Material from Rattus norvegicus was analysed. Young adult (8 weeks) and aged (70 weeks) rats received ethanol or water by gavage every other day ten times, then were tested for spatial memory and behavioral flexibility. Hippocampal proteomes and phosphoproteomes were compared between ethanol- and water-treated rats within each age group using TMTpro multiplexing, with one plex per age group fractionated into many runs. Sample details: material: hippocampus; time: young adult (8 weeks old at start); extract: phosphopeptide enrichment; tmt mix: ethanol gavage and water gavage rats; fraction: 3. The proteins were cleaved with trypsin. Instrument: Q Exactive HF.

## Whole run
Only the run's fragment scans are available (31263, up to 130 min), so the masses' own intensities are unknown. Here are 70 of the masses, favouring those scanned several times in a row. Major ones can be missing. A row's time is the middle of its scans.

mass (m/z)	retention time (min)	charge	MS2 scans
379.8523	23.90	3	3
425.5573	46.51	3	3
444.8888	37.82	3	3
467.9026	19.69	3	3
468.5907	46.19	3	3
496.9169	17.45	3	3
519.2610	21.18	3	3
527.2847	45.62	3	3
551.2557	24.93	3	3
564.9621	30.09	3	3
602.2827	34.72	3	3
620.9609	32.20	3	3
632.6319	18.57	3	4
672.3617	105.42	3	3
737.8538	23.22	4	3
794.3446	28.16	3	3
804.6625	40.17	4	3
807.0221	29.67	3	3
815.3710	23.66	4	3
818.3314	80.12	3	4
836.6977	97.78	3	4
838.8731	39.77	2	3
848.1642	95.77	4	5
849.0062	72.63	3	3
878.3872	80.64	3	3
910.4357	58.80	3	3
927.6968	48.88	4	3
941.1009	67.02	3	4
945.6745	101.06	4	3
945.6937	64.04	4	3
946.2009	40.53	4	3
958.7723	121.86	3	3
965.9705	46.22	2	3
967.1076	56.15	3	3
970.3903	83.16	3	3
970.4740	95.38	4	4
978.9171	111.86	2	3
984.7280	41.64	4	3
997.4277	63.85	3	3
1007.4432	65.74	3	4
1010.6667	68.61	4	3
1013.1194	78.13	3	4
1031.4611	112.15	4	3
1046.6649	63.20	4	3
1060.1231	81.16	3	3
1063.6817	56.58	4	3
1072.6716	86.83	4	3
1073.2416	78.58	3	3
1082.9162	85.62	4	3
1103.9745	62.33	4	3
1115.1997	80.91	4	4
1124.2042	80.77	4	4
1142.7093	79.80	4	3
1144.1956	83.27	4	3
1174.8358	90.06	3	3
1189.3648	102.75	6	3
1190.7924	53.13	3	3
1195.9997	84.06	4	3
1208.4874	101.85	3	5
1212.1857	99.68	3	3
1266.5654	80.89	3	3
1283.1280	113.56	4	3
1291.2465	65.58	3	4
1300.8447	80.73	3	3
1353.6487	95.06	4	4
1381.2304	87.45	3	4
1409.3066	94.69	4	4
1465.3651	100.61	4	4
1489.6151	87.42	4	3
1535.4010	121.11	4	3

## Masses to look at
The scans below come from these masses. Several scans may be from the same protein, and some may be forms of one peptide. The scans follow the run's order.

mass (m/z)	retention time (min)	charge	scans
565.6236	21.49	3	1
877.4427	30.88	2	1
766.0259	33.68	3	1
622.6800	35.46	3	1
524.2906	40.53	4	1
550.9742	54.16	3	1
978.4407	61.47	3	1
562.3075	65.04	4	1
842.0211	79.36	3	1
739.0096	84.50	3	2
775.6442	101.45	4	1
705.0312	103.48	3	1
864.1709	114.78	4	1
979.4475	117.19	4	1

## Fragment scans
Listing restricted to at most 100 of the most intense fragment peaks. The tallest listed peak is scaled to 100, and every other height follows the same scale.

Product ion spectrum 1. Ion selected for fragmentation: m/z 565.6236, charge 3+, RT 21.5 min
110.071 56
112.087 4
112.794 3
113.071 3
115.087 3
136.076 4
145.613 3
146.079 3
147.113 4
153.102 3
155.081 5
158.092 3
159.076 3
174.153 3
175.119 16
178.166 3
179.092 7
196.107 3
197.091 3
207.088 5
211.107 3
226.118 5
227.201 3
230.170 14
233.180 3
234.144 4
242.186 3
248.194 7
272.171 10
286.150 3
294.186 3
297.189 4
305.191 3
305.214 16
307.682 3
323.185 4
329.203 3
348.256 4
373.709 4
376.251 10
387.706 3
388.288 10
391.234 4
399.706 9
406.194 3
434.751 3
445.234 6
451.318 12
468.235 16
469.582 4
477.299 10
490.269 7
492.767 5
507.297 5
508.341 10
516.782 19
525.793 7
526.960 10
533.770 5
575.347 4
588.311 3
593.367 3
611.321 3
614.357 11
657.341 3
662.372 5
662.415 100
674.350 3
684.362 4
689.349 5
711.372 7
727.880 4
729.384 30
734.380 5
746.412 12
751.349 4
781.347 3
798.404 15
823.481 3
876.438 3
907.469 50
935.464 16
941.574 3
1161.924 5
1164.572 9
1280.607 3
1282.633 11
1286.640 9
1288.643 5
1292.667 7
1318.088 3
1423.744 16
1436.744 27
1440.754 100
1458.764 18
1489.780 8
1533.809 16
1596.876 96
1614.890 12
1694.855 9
Best match: [+304.2071]-ATHDS[+79.9663]HPGGK[+304.2071] (very strong, 99%)
From: Contactin-associated protein 1 (Cntnap1, P97846)
Explained peaks: 110.071 is imm(H); 305.214 is whole tag; 307.682 is b3++; 348.256 is a1; 376.251 is b1; 399.706 is b5-H3PO4++; 434.751 is y6-H3PO4++; 451.318 is y1; 468.235 is b6-H3PO4++; 477.299 is b2; 508.341 is y2; 611.321 is y9-H3PO4++; 614.357 is b3; 662.415 is y4; 711.372 is b4-H2O; 729.384 is b4; 798.404 is b5-H3PO4; 935.464 is b6-H3PO4; 1694.855 is parent

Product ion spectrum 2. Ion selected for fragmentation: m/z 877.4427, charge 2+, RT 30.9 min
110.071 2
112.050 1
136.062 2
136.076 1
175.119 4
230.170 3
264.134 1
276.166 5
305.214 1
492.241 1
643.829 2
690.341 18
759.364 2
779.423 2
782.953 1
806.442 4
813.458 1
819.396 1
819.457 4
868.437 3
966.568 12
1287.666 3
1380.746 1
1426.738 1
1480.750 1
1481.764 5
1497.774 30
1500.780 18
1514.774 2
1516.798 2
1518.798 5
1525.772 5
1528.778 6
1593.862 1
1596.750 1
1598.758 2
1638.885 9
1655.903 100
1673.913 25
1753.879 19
Best match: [+304.2071]-C[+57.0215]K[+304.2071]S[+79.9663]PTSETR (very strong, 99%)
From: a variant or close relative of Syntaxin binding protein 5L (Stxbp5l, D3ZU84)
Explained peaks: 175.119 is y1; 276.166 is y2; 305.214 is whole tag; 492.241 is y4; 690.341 is y6; 759.364 is y7-H3PO4; 868.437 is parent-H2O++; 966.568 is b3-H3PO4; 1380.746 is b7-H3PO4; 1481.764 is b8-H3PO4; 1753.879 is parent

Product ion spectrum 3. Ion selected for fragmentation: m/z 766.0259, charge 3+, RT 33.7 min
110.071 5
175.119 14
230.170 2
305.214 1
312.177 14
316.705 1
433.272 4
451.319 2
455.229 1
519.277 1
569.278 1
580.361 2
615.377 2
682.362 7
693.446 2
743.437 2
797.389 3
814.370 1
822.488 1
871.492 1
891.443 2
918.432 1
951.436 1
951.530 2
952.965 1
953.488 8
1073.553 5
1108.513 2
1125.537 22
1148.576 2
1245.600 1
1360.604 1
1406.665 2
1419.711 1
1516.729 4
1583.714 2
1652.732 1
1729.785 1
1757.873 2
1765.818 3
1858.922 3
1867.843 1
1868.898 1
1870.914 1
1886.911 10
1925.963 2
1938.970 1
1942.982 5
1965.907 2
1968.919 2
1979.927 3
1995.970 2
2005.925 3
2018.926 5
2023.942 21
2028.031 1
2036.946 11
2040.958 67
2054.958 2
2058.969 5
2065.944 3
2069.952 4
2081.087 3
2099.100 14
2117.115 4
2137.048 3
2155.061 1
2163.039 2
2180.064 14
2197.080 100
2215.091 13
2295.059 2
Best match: [+304.2071]-QLS[+79.9663]QQSDGDRDLQEHR (strong, 95%); [+304.2071]-QLSQQS[+79.9663]DGDRDLQEHR (very weak, 5%)
The doubt is over which residue is modified.
From: Exocyst complex component 8 (Exoc8, O54924)
Explained peaks (best match): 110.071 is imm(H); 175.119 is y1; 305.214 is whole tag; 312.177 is y2; 433.272 is b1; 569.278 is y4; 615.377 is b3-H3PO4; 682.362 is y5; 743.437 is b4-H3PO4; 797.389 is y6; 871.492 is b5-H3PO4; 953.488 is y7; 1073.553 is b7-H3PO4; 1108.513 is y9-NH3; 1125.537 is y9; 1245.600 is b9-H3PO4; 1516.729 is b11-H3PO4; 1583.714 is y13; 1652.732 is y14-H3PO4; 1757.873 is b13-H3PO4; 1765.818 is y15-H3PO4; 1886.911 is b14-H3PO4

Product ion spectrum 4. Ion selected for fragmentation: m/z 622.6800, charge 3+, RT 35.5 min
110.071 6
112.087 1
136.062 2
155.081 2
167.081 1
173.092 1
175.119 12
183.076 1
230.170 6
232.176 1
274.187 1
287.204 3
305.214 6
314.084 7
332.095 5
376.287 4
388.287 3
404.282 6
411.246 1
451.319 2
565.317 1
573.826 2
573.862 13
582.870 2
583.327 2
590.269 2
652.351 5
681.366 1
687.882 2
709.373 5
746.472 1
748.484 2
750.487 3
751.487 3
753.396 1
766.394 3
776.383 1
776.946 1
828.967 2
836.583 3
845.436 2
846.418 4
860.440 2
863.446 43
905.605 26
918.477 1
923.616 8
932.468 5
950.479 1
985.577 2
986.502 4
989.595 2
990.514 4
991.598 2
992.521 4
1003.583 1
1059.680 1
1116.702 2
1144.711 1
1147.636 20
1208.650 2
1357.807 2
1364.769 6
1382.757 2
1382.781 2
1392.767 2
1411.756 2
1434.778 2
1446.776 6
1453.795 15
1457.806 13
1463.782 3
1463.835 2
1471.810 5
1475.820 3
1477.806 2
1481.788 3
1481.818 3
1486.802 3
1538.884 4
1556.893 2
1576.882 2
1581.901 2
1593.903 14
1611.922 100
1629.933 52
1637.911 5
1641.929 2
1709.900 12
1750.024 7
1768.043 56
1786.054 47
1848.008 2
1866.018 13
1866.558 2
Best match: [+304.2071]-VK[+304.2071]S[+79.9663]PGGPGSHVR (very strong, 99%)
From: Tripartite motif-containing protein 3 (Trim3, O70277)
Explained peaks: 110.071 is imm(H); 112.087 is imm(R-NH3); 175.119 is y1; 274.187 is y2; 305.214 is whole tag; 376.287 is a1; 404.282 is b1; 411.246 is y3; 652.351 is y6; 709.373 is y7; 766.394 is y8; 836.583 is b2; 845.436 is y9-H2O; 846.418 is y9-NH3; 863.446 is y9; 905.605 is b3-H3PO4; 932.468 is y10-H3PO4; 985.577 is b3-H2O; 1003.583 is b3; 1059.680 is b5-H3PO4; 1116.702 is b6-H3PO4; 1357.807 is b9-H3PO4; 1364.769 is y11-H3PO4; 1866.018 is parent

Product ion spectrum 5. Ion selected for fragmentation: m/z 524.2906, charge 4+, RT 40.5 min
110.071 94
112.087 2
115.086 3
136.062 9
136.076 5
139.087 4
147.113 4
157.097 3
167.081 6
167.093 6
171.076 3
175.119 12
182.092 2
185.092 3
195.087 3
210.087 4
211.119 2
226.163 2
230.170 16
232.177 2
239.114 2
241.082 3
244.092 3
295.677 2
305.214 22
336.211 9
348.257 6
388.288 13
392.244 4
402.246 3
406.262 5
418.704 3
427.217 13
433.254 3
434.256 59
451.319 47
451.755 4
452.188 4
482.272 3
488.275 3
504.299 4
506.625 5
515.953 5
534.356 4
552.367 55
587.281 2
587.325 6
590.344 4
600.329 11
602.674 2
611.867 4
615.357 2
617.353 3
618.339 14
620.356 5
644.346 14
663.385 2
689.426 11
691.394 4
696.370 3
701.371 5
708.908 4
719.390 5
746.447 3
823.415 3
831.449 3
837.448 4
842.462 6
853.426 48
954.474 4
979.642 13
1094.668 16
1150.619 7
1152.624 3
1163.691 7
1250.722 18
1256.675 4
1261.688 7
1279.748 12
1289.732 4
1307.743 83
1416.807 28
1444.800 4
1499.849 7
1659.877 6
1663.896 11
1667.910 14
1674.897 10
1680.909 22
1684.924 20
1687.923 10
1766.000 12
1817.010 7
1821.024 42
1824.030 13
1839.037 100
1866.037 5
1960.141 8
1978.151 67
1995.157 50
Best match: [+304.2071]-EIK[+304.2071]DS[+79.9663]SGHTK[+304.2071] (moderate, 70%); [+304.2071]-EIK[+304.2071]DSS[+79.9663]GHTK[+304.2071] (very weak, 25%)
The doubt is over which residue is modified.
From: Kalirin (Kalrn, P97924)
Explained peaks (best match): 110.071 is imm(H); 226.163 is y1++; 305.214 is whole tag; 336.211 is y3-H2O++; 406.262 is a1; 434.256 is b1; 451.319 is y1; 451.755 is y6-H3PO4++; 534.356 is y2-H2O; 552.367 is y2; 689.426 is y3; 746.447 is y4; 979.642 is b3; 1094.668 is b4; 1163.691 is b5-H3PO4; 1250.722 is b6-H3PO4; 1307.743 is b7-H3PO4; 1444.800 is b8-H3PO4

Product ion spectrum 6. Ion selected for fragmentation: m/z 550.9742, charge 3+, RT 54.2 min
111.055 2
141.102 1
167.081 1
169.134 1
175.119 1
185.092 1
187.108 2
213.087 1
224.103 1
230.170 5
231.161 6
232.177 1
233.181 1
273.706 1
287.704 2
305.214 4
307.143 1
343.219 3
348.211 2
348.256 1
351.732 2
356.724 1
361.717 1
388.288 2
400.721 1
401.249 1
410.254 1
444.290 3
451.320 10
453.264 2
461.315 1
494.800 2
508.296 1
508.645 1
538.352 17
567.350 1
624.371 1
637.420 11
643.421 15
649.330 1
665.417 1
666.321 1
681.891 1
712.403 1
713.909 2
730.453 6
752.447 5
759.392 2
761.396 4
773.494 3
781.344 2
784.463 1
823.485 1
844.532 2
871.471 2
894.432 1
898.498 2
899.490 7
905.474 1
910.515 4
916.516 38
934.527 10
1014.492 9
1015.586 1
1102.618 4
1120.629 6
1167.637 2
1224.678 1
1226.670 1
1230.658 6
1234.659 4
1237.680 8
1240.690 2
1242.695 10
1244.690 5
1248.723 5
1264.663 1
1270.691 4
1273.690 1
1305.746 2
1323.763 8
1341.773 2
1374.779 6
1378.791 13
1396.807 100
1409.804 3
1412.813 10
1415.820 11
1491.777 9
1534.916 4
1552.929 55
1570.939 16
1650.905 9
Best match: [+304.2071]-RLS[+79.9663]SADVSK[+304.2071] (strong, 95%)
From: Syntaxin binding protein 5L (Stxbp5l, D3ZU84)
Explained peaks: 231.161 is b1++; 287.704 is b2++; 305.214 is whole tag; 401.249 is b5-H3PO4++; 451.320 is y1; 461.315 is b1; 508.296 is b7-H3PO4++; 538.352 is y2; 637.420 is y3; 643.421 is b3-H3PO4; 730.453 is b4-H3PO4; 752.447 is y4; 823.485 is y5; 910.515 is y6; 916.516 is b6-H3PO4; 1014.492 is b6; 1015.586 is b7-H3PO4; 1102.618 is b8-H3PO4; 1650.905 is parent

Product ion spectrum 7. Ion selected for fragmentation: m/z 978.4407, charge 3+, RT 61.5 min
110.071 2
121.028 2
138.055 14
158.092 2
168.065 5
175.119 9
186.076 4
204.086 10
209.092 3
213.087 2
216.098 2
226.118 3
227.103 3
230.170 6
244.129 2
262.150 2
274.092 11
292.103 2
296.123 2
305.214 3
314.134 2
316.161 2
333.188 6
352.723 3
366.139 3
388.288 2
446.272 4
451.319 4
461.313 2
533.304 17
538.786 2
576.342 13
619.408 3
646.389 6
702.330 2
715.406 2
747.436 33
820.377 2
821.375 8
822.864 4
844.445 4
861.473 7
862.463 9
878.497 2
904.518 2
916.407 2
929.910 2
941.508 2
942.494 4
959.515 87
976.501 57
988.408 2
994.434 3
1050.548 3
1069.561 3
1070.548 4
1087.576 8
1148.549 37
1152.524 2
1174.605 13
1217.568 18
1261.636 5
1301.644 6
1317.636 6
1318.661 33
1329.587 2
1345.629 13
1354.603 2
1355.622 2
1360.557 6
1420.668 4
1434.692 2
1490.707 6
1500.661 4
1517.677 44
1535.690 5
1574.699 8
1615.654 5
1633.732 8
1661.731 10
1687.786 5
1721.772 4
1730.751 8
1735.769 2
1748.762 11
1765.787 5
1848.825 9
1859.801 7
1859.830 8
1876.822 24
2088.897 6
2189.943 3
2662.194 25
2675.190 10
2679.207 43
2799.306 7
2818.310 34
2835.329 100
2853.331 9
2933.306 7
Best match: [+304.2071]-RDGVEDGDS[+79.9663]QGDGSSQPDTISIASR (very strong, 99%)
From: Kalirin (Kalrn, P97924)
Explained peaks: 158.092 is y1-NH3; 175.119 is y1; 213.087 is int(PD); 216.098 is int(SQ); 226.118 is int(QP); 262.150 is y2; 296.123 is int(PDT-H2O); 305.214 is whole tag; 314.134 is int(PDT); 316.161 is y3-NH3; 333.188 is y3; 446.272 is y4; 461.313 is b1; 533.304 is y5; 576.342 is b2; 646.389 is y6; 715.406 is b4-NH3; 747.436 is y7; 844.445 is b5-NH3; 861.473 is b5; 862.463 is y8; 941.508 is y9-H2O; 942.494 is y9-NH3; 959.515 is y9; 976.501 is b6; 1069.561 is y10-H2O; 1070.548 is y10-NH3; 1087.576 is y10; 1148.549 is b8; 1174.605 is y11; 1217.568 is b9-H3PO4; 1261.636 is y12; 1318.661 is y13; 1345.629 is b10-H3PO4; 1490.707 is y15; 1517.677 is b12-H3PO4; 1574.699 is b13-H3PO4; 1615.654 is b12; 1661.731 is b14-H3PO4; 1687.786 is y17-H3PO4; 1748.762 is b15-H3PO4; 1859.830 is y19-H3PO4; 1876.822 is b16-H3PO4; 2088.897 is b18-H3PO4; 2189.943 is b19-H3PO4; 2933.306 is parent

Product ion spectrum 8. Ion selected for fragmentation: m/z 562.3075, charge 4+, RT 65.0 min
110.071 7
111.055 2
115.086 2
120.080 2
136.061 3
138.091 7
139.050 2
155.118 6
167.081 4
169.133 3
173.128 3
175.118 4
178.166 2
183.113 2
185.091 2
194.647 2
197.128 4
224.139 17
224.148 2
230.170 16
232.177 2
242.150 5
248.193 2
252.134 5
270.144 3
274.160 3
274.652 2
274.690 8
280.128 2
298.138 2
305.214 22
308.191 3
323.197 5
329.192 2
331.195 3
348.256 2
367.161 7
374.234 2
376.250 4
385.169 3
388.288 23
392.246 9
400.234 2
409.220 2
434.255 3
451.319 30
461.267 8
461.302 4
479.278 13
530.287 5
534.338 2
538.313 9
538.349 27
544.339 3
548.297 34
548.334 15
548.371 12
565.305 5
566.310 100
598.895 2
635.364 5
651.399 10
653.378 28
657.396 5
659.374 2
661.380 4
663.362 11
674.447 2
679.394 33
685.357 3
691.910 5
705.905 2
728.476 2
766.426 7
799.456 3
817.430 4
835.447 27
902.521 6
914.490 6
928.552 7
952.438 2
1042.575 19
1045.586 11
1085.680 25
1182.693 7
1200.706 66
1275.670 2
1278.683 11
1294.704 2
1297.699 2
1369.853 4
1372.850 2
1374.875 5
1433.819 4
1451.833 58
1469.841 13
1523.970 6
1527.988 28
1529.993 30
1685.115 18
Best match: [+304.2071]-SSSISS[+79.9663]IDK[+304.2071]DSK[+304.2071] (very strong, 99%)
From: Syntaxin binding protein 5L (Stxbp5l, D3ZU84)
Explained peaks: 305.214 is whole tag; 392.246 is b1; 451.319 is y1; 461.267 is b2-H2O; 479.278 is b2; 534.338 is y4-H2O++; 538.313 is a3; 538.349 is y2; 548.297 is b3-H2O; 548.334 is int(DK[+304.2071]); 566.310 is b3; 635.364 is y3-H2O; 651.399 is a4; 653.378 is y3; 657.396 is y6++; 661.380 is b4-H2O; 663.362 is int(DK[+304.2071]D); 679.394 is b4; 691.910 is y7-H3PO4++; 766.426 is b5; 835.447 is b6-H3PO4; 1085.680 is y4; 1182.693 is y5-H2O; 1200.706 is y5; 1469.841 is y8-H3PO4

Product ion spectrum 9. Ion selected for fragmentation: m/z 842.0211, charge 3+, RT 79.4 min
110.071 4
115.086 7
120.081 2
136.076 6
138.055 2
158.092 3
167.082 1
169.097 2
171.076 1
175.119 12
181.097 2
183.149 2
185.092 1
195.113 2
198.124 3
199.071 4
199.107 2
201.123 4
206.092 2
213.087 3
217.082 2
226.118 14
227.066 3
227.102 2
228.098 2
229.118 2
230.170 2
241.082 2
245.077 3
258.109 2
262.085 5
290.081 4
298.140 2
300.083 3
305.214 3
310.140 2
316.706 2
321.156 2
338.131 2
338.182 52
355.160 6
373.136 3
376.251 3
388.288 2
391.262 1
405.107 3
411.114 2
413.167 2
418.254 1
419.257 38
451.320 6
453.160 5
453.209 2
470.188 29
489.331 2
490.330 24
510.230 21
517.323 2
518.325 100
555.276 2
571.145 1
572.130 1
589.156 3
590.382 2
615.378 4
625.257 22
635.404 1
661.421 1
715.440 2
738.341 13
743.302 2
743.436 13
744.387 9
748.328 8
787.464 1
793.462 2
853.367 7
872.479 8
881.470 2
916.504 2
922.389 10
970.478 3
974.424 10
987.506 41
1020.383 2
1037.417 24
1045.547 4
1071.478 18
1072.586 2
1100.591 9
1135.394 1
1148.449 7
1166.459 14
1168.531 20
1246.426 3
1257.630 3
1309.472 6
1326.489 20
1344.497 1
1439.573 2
Best match: [+304.2071]-NVPQEDIC[+57.0215]EDS[+79.9663]DIDGDYR (very strong, 99%)
From: Karyopherin subunit alpha 4 (Kpna4, F7FQB8)
Explained peaks: 136.076 is imm(Y); 158.092 is y1-NH3; 175.119 is y1; 198.124 is int(PQ-CO); 201.123 is int(DI-CO); 217.082 is int(ED-CO); 226.118 is int(PQ); 227.066 is int(ED-H2O); 229.118 is int(DI); 245.077 is int(ED); 258.109 is int(QE); 262.085 is int(C[+57.0215]E-CO); 290.081 is int(C[+57.0215]E); 305.214 is whole tag; 321.156 is y2-NH3; 338.182 is y2; 355.160 is int(PQE); 373.136 is int(QED); 391.262 is a1; 405.107 is int(C[+57.0215]ED); 419.257 is b1; 453.209 is y3; 470.188 is int(PQED); 490.330 is a2; 510.230 is y4; 518.325 is b2; 615.378 is b3; 625.257 is y5; 715.440 is a4; 738.341 is y6; 743.302 is int(PQEDIC[+57.0215]); 743.436 is b4; 853.367 is y7; 872.479 is b5; 922.389 is y8-H3PO4; 970.478 is b6-NH3; 987.506 is b6; 1037.417 is y9-H3PO4; 1100.591 is b7; 1135.394 is y9; 1166.459 is y10-H3PO4; 1246.426 is y10-H2O; 1326.489 is y11-H3PO4; 1439.573 is y12-H3PO4

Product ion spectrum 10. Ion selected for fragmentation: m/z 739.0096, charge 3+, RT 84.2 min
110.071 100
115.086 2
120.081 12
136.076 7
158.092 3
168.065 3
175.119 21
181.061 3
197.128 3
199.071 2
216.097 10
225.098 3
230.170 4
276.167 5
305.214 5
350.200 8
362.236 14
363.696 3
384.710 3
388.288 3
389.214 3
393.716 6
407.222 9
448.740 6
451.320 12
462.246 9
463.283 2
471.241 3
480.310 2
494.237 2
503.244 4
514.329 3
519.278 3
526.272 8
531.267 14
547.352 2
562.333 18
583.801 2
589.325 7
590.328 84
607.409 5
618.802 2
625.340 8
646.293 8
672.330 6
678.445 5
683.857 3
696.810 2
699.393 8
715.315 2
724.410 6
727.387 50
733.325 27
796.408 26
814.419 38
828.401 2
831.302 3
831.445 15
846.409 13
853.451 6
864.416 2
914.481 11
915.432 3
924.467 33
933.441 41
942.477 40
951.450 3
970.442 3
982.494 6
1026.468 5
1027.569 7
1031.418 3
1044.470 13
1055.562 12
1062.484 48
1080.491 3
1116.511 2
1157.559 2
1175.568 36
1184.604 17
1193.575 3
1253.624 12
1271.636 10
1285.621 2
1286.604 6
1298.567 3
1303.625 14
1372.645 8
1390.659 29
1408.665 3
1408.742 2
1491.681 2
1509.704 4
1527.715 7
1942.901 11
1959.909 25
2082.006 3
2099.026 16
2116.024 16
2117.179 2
Best match: [+304.2071]-GPMHSQLESLSDS[+79.9663]WTR (very strong, 99%)
From: HECT and RLD domain containing E3 ubiquitin protein ligase family member 1 (Herc1, A0A0G2JTT6)
Explained peaks: 110.071 is imm(H); 158.092 is y1-NH3; 175.119 is y1; 216.097 is int(SQ); 225.098 is int(HS); 276.167 is y2; 305.214 is whole tag; 362.236 is b1; 462.246 is y3; 519.278 is b7-H2O++; 531.267 is y4-H3PO4; 562.333 is a3; 583.801 is b8-H2O++; 590.328 is b3; 646.293 is y5-H3PO4; 683.857 is b10-H2O++; 699.393 is a4; 727.387 is b4; 796.408 is b5-H2O; 814.419 is b5; 828.401 is b13-H3PO4++; 831.302 is y6; 846.409 is y7-H3PO4; 914.481 is a6; 924.467 is b6-H2O; 933.441 is y8-H3PO4; 942.477 is b6; 1027.569 is a7; 1031.418 is y8; 1055.562 is b7; 1062.484 is y9-H3PO4; 1175.568 is y10-H3PO4; 1184.604 is b8; 1253.624 is b9-H2O; 1271.636 is b9; 1303.625 is y11-H3PO4; 1390.659 is y12-H3PO4; 1527.715 is y13-H3PO4

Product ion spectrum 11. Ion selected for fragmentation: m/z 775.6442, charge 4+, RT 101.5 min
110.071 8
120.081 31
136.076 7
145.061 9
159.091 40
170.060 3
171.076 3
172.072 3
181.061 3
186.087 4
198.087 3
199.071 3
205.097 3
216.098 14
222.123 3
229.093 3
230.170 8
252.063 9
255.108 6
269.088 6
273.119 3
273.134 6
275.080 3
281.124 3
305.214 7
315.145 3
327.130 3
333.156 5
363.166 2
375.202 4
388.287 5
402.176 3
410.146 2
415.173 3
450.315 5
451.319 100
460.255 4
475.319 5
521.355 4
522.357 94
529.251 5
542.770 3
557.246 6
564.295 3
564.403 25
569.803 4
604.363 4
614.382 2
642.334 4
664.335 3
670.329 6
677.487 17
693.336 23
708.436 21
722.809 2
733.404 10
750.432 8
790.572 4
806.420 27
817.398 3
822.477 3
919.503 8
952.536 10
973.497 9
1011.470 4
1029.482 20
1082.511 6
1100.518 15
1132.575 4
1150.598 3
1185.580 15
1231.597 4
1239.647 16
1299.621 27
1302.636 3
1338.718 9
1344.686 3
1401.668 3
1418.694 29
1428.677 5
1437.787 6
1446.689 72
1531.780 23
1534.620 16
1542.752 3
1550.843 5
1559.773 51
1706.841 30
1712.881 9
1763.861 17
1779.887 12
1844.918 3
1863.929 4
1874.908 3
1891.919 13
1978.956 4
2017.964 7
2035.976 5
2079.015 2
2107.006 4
Best match: SGAFGHLFRPDNFIFGQSGAGNNWAK[+304.2071] (very strong, 99%)
From: Tubulin beta-3 chain (Tubb3, Q4QRB4)
Explained peaks: 110.071 is imm(H); 120.081 is imm(F); 145.061 is b2; 159.091 is imm(W); 172.072 is int(GN); 186.087 is int(GQ); 198.087 is b3-H2O; 205.097 is int(FG); 216.098 is b3; 229.093 is int(NN); 255.108 is int(GQS-H2O); 273.119 is int(GQS); 305.214 is whole tag; 327.130 is int(PDN); 333.156 is int(FGQ); 363.166 is b4; 375.202 is int(NFI); 402.176 is b5-H2O; 415.173 is int(NNW); 451.319 is y1; 460.255 is y5-NH3++; 522.357 is y2; 529.251 is a6; 557.246 is b6; 642.334 is a7; 670.329 is b7; 708.436 is y3; 817.398 is b8; 822.477 is y4; 973.497 is b9; 1082.511 is b21++; 1185.580 is b11; 1299.621 is b12; 1418.694 is a13; 1428.677 is b13-H2O; 1446.689 is b13; 1531.780 is a14; 1542.752 is b14-NH3; 1559.773 is b14; 1706.841 is b15; 1763.861 is b16; 1863.929 is a17; 1874.908 is b17-NH3; 1891.919 is b17; 1978.956 is b18; 2017.964 is b19-H2O; 2035.976 is b19; 2079.015 is a20; 2107.006 is b20

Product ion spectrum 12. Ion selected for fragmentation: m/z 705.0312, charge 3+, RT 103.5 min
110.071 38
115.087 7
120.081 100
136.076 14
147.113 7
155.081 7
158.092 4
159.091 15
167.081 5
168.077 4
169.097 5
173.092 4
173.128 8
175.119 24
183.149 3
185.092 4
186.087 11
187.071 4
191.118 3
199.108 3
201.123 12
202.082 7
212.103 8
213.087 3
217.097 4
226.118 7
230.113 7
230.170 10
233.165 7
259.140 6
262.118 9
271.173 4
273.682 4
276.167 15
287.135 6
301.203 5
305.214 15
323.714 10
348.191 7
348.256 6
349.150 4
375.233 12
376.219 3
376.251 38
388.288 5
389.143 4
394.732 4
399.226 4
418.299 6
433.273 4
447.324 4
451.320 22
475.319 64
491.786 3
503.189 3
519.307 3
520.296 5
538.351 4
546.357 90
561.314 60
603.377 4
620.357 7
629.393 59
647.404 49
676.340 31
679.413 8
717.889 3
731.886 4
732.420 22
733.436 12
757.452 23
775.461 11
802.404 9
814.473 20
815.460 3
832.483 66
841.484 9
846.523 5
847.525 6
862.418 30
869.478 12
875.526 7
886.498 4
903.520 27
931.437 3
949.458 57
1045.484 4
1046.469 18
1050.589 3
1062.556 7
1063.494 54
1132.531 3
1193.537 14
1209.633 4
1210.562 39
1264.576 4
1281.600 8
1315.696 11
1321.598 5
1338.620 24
Best match: [+304.2071]-AVATQGAFNSWDWVTR (very strong, 99%)
From: Contactin-associated protein 1 (Cntnap1, P97846)
Explained peaks: 120.081 is imm(F); 155.081 is int(AT-H2O); 158.092 is y1-NH3; 159.091 is imm(W); 173.092 is int(AT); 173.128 is int(VT-CO); 175.119 is y1; 186.087 is int(QG); 201.123 is int(VT); 202.082 is int(NS); 212.103 is int(TQ-H2O); 230.113 is int(TQ); 259.140 is y2-NH3; 262.118 is int(FN); 276.167 is y2; 287.135 is int(TQG); 305.214 is whole tag; 348.256 is a1; 349.150 is int(FNS); 375.233 is y3; 376.251 is b1; 389.143 is int(SWD); 447.324 is a2; 475.319 is b2; 503.189 is int(NSWD); 546.357 is b3; 561.314 is y4; 629.393 is b4-H2O; 647.404 is b4; 676.340 is y5; 757.452 is b5-H2O; 775.461 is b5; 814.473 is b6-H2O; 815.460 is b6-NH3; 832.483 is b6; 862.418 is y6; 875.526 is a7; 886.498 is b7-NH3; 903.520 is b7; 931.437 is y7-H2O; 949.458 is y7; 1045.484 is y8-H2O; 1046.469 is y8-NH3; 1050.589 is b8; 1063.494 is y8; 1193.537 is y9-NH3; 1210.562 is y9; 1264.576 is y10-NH3; 1281.600 is y10; 1321.598 is y11-NH3; 1338.620 is y11

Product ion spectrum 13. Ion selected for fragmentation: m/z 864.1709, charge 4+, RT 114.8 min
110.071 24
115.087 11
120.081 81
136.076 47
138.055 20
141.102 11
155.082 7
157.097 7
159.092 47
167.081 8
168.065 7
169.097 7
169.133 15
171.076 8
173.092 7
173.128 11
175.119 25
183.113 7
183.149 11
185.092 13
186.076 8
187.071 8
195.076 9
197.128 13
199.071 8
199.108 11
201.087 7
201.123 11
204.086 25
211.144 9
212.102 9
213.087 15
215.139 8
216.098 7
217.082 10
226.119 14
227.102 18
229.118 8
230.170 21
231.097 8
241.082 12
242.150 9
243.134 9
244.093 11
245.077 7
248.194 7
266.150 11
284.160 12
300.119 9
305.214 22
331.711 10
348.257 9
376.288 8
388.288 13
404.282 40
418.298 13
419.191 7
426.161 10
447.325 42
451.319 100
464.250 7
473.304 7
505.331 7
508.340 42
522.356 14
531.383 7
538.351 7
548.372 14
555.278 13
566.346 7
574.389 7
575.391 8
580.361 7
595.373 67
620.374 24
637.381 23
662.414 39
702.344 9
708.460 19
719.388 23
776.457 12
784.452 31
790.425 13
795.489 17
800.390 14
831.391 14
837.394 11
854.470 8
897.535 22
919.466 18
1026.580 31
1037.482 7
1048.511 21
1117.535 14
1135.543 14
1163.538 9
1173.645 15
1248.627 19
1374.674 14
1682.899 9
Best match: [+304.2071]-LEGDAEESLGS[+79.9663]PSDPSFSPVSWSISGK[+304.2071] (strong, 85%); [+304.2071]-LEGDAEESLGSPS[+79.9663]DPSFSPVSWSISGK[+304.2071] (very weak, 5%)
The doubt is over which residue is modified.
From: HECT and RLD domain containing E3 ubiquitin protein ligase family member 1 (Herc1, A0A0G2JTT6)
Explained peaks (best match): 120.081 is imm(F); 159.092 is imm(W); 244.093 is int(GDA); 266.150 is int(SPV-H2O); 284.160 is int(SPV); 300.119 is int(PSD); 305.214 is whole tag; 418.298 is b1; 419.191 is int(PSFS); 451.319 is y1; 508.340 is y2; 595.373 is y3; 708.460 is y4; 719.388 is b4; 790.425 is b5; 795.489 is y5; 919.466 is b6; 1048.511 is b7; 1117.535 is b8-H2O; 1135.543 is b8; 1248.627 is b9; 1374.674 is b11-H3PO4; 1682.899 is y13

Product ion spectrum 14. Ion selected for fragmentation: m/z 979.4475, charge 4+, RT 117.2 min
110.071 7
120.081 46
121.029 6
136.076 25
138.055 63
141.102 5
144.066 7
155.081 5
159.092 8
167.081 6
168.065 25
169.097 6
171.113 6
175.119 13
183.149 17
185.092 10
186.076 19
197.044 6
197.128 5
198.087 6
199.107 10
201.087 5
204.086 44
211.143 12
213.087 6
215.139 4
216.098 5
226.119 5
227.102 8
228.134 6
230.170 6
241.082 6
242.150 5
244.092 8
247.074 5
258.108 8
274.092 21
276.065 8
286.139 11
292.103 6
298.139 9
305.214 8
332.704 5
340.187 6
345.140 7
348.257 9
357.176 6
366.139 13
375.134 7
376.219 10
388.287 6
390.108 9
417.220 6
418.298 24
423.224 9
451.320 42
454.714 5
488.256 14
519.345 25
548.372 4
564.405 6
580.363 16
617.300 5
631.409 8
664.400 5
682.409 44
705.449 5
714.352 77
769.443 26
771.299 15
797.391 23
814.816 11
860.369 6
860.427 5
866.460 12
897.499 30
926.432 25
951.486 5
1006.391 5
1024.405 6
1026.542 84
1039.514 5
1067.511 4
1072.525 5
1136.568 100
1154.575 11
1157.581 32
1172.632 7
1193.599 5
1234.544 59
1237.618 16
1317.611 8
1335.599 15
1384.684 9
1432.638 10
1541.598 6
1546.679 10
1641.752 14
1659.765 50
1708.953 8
Best match: [+304.2071]-LTYSQEMC[+57.0215]DNIQDMLGDLFTPIET[+79.9663]PEAQNR at M+1 (very strong, 98%)
From: Syntaxin binding protein 5L (Stxbp5l, D3ZU84)
Explained peaks: 120.081 is imm(F); 136.076 is imm(Y); 171.113 is int(LG); 175.119 is y1; 183.149 is int(PI-CO); 198.087 is int(SQ-H2O); 199.107 is int(TP); 201.087 is int(EA); 211.143 is int(PI); 216.098 is int(SQ); 227.102 is int(PE); 228.134 is int(NI); 242.150 is int(IQ); 244.092 is int(QD); 247.074 is int(DM); 258.108 is int(QE); 276.065 is int(C[+57.0215]D); 286.139 is int(LGD); 298.139 is int(PEA); 305.214 is whole tag; 340.187 is int(PIE); 345.140 is int(SQE); 357.176 is int(IQD); 375.134 is int(QDM); 390.108 is int(C[+57.0215]DN); 417.220 is y3; 418.298 is b1; 488.256 is y4; 519.345 is b2; 617.300 is y5; 664.400 is b3-H2O; 682.409 is b3; 714.352 is y6; 769.443 is b4; 797.391 is y7-H3PO4; 897.499 is b5; 926.432 is y8-H3PO4; 1006.391 is y8-H2O; 1024.405 is y8; 1026.542 is b6; 1039.514 is y9-H3PO4; 1136.568 is y10-H3PO4; 1157.581 is b7; 1234.544 is y10; 1237.618 is y11-H3PO4; 1317.611 is b8; 1335.599 is y11; 1384.684 is y12-H3PO4; 1432.638 is b9; 1546.679 is b10; 1641.752 is b11-H2O; 1659.765 is b11

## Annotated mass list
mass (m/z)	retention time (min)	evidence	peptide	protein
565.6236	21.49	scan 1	[+304.2071]-ATHDS[+79.9663]HPGGK[+304.2071]	Cntnap1
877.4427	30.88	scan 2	[+304.2071]-C[+57.0215]K[+304.2071]S[+79.9663]PTSETR	a variant or close relative of Stxbp5l
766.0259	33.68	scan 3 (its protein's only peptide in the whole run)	[+304.2071]-QLS[+79.9663]QQSDGDRDLQEHR (site uncertain)	Exoc8 (rests on one peptide)
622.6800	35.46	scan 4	[+304.2071]-VK[+304.2071]S[+79.9663]PGGPGSHVR	Trim3
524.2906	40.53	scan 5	[+304.2071]-EIK[+304.2071]DS[+79.9663]SGHTK[+304.2071] (site uncertain)	Kalrn
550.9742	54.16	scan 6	[+304.2071]-RLS[+79.9663]SADVSK[+304.2071]	Stxbp5l
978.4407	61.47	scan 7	[+304.2071]-RDGVEDGDS[+79.9663]QGDGSSQPDTISIASR	Kalrn
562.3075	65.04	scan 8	[+304.2071]-SSSISS[+79.9663]IDK[+304.2071]DSK[+304.2071]	Stxbp5l
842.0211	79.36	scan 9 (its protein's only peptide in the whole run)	[+304.2071]-NVPQEDIC[+57.0215]EDS[+79.9663]DIDGDYR	Kpna4 (rests on one peptide)
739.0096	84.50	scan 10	[+304.2071]-GPMHSQLESLSDS[+79.9663]WTR	Herc1
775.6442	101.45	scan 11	SGAFGHLFRPDNFIFGQSGAGNNWAK[+304.2071]	Tubb3
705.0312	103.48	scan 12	[+304.2071]-AVATQGAFNSWDWVTR	Cntnap1
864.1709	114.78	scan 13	[+304.2071]-LEGDAEESLGS[+79.9663]PSDPSFSPVSWSISGK[+304.2071] (site uncertain)	Herc1
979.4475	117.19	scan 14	[+304.2071]-LTYSQEMC[+57.0215]DNIQDMLGDLFTPIET[+79.9663]PEAQNR at M+1	Stxbp5l

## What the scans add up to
- Scans 1 and 12: 2 peptides of Contactin-associated protein 1 (Cntnap1, P97846). These scans cover residues 85-100 and 1323-1332 of its 1381 residues.
- Scans 2, 6, 8 and 14: 4 peptides of Syntaxin binding protein 5L (Stxbp5l, D3ZU84) or of its close relatives.
- Scans 5 and 7: 2 peptides of Kalirin (Kalrn, P97924). These scans cover residues 1483-1492 and 1582-1606 of its 2959 residues.
- Scans 10 and 13: 2 peptides of HECT and RLD domain containing E3 ubiquitin protein ligase family member 1 (Herc1, A0A0G2JTT6). These scans cover residues 1546-1561 and 3481-3507 of its 4869 residues.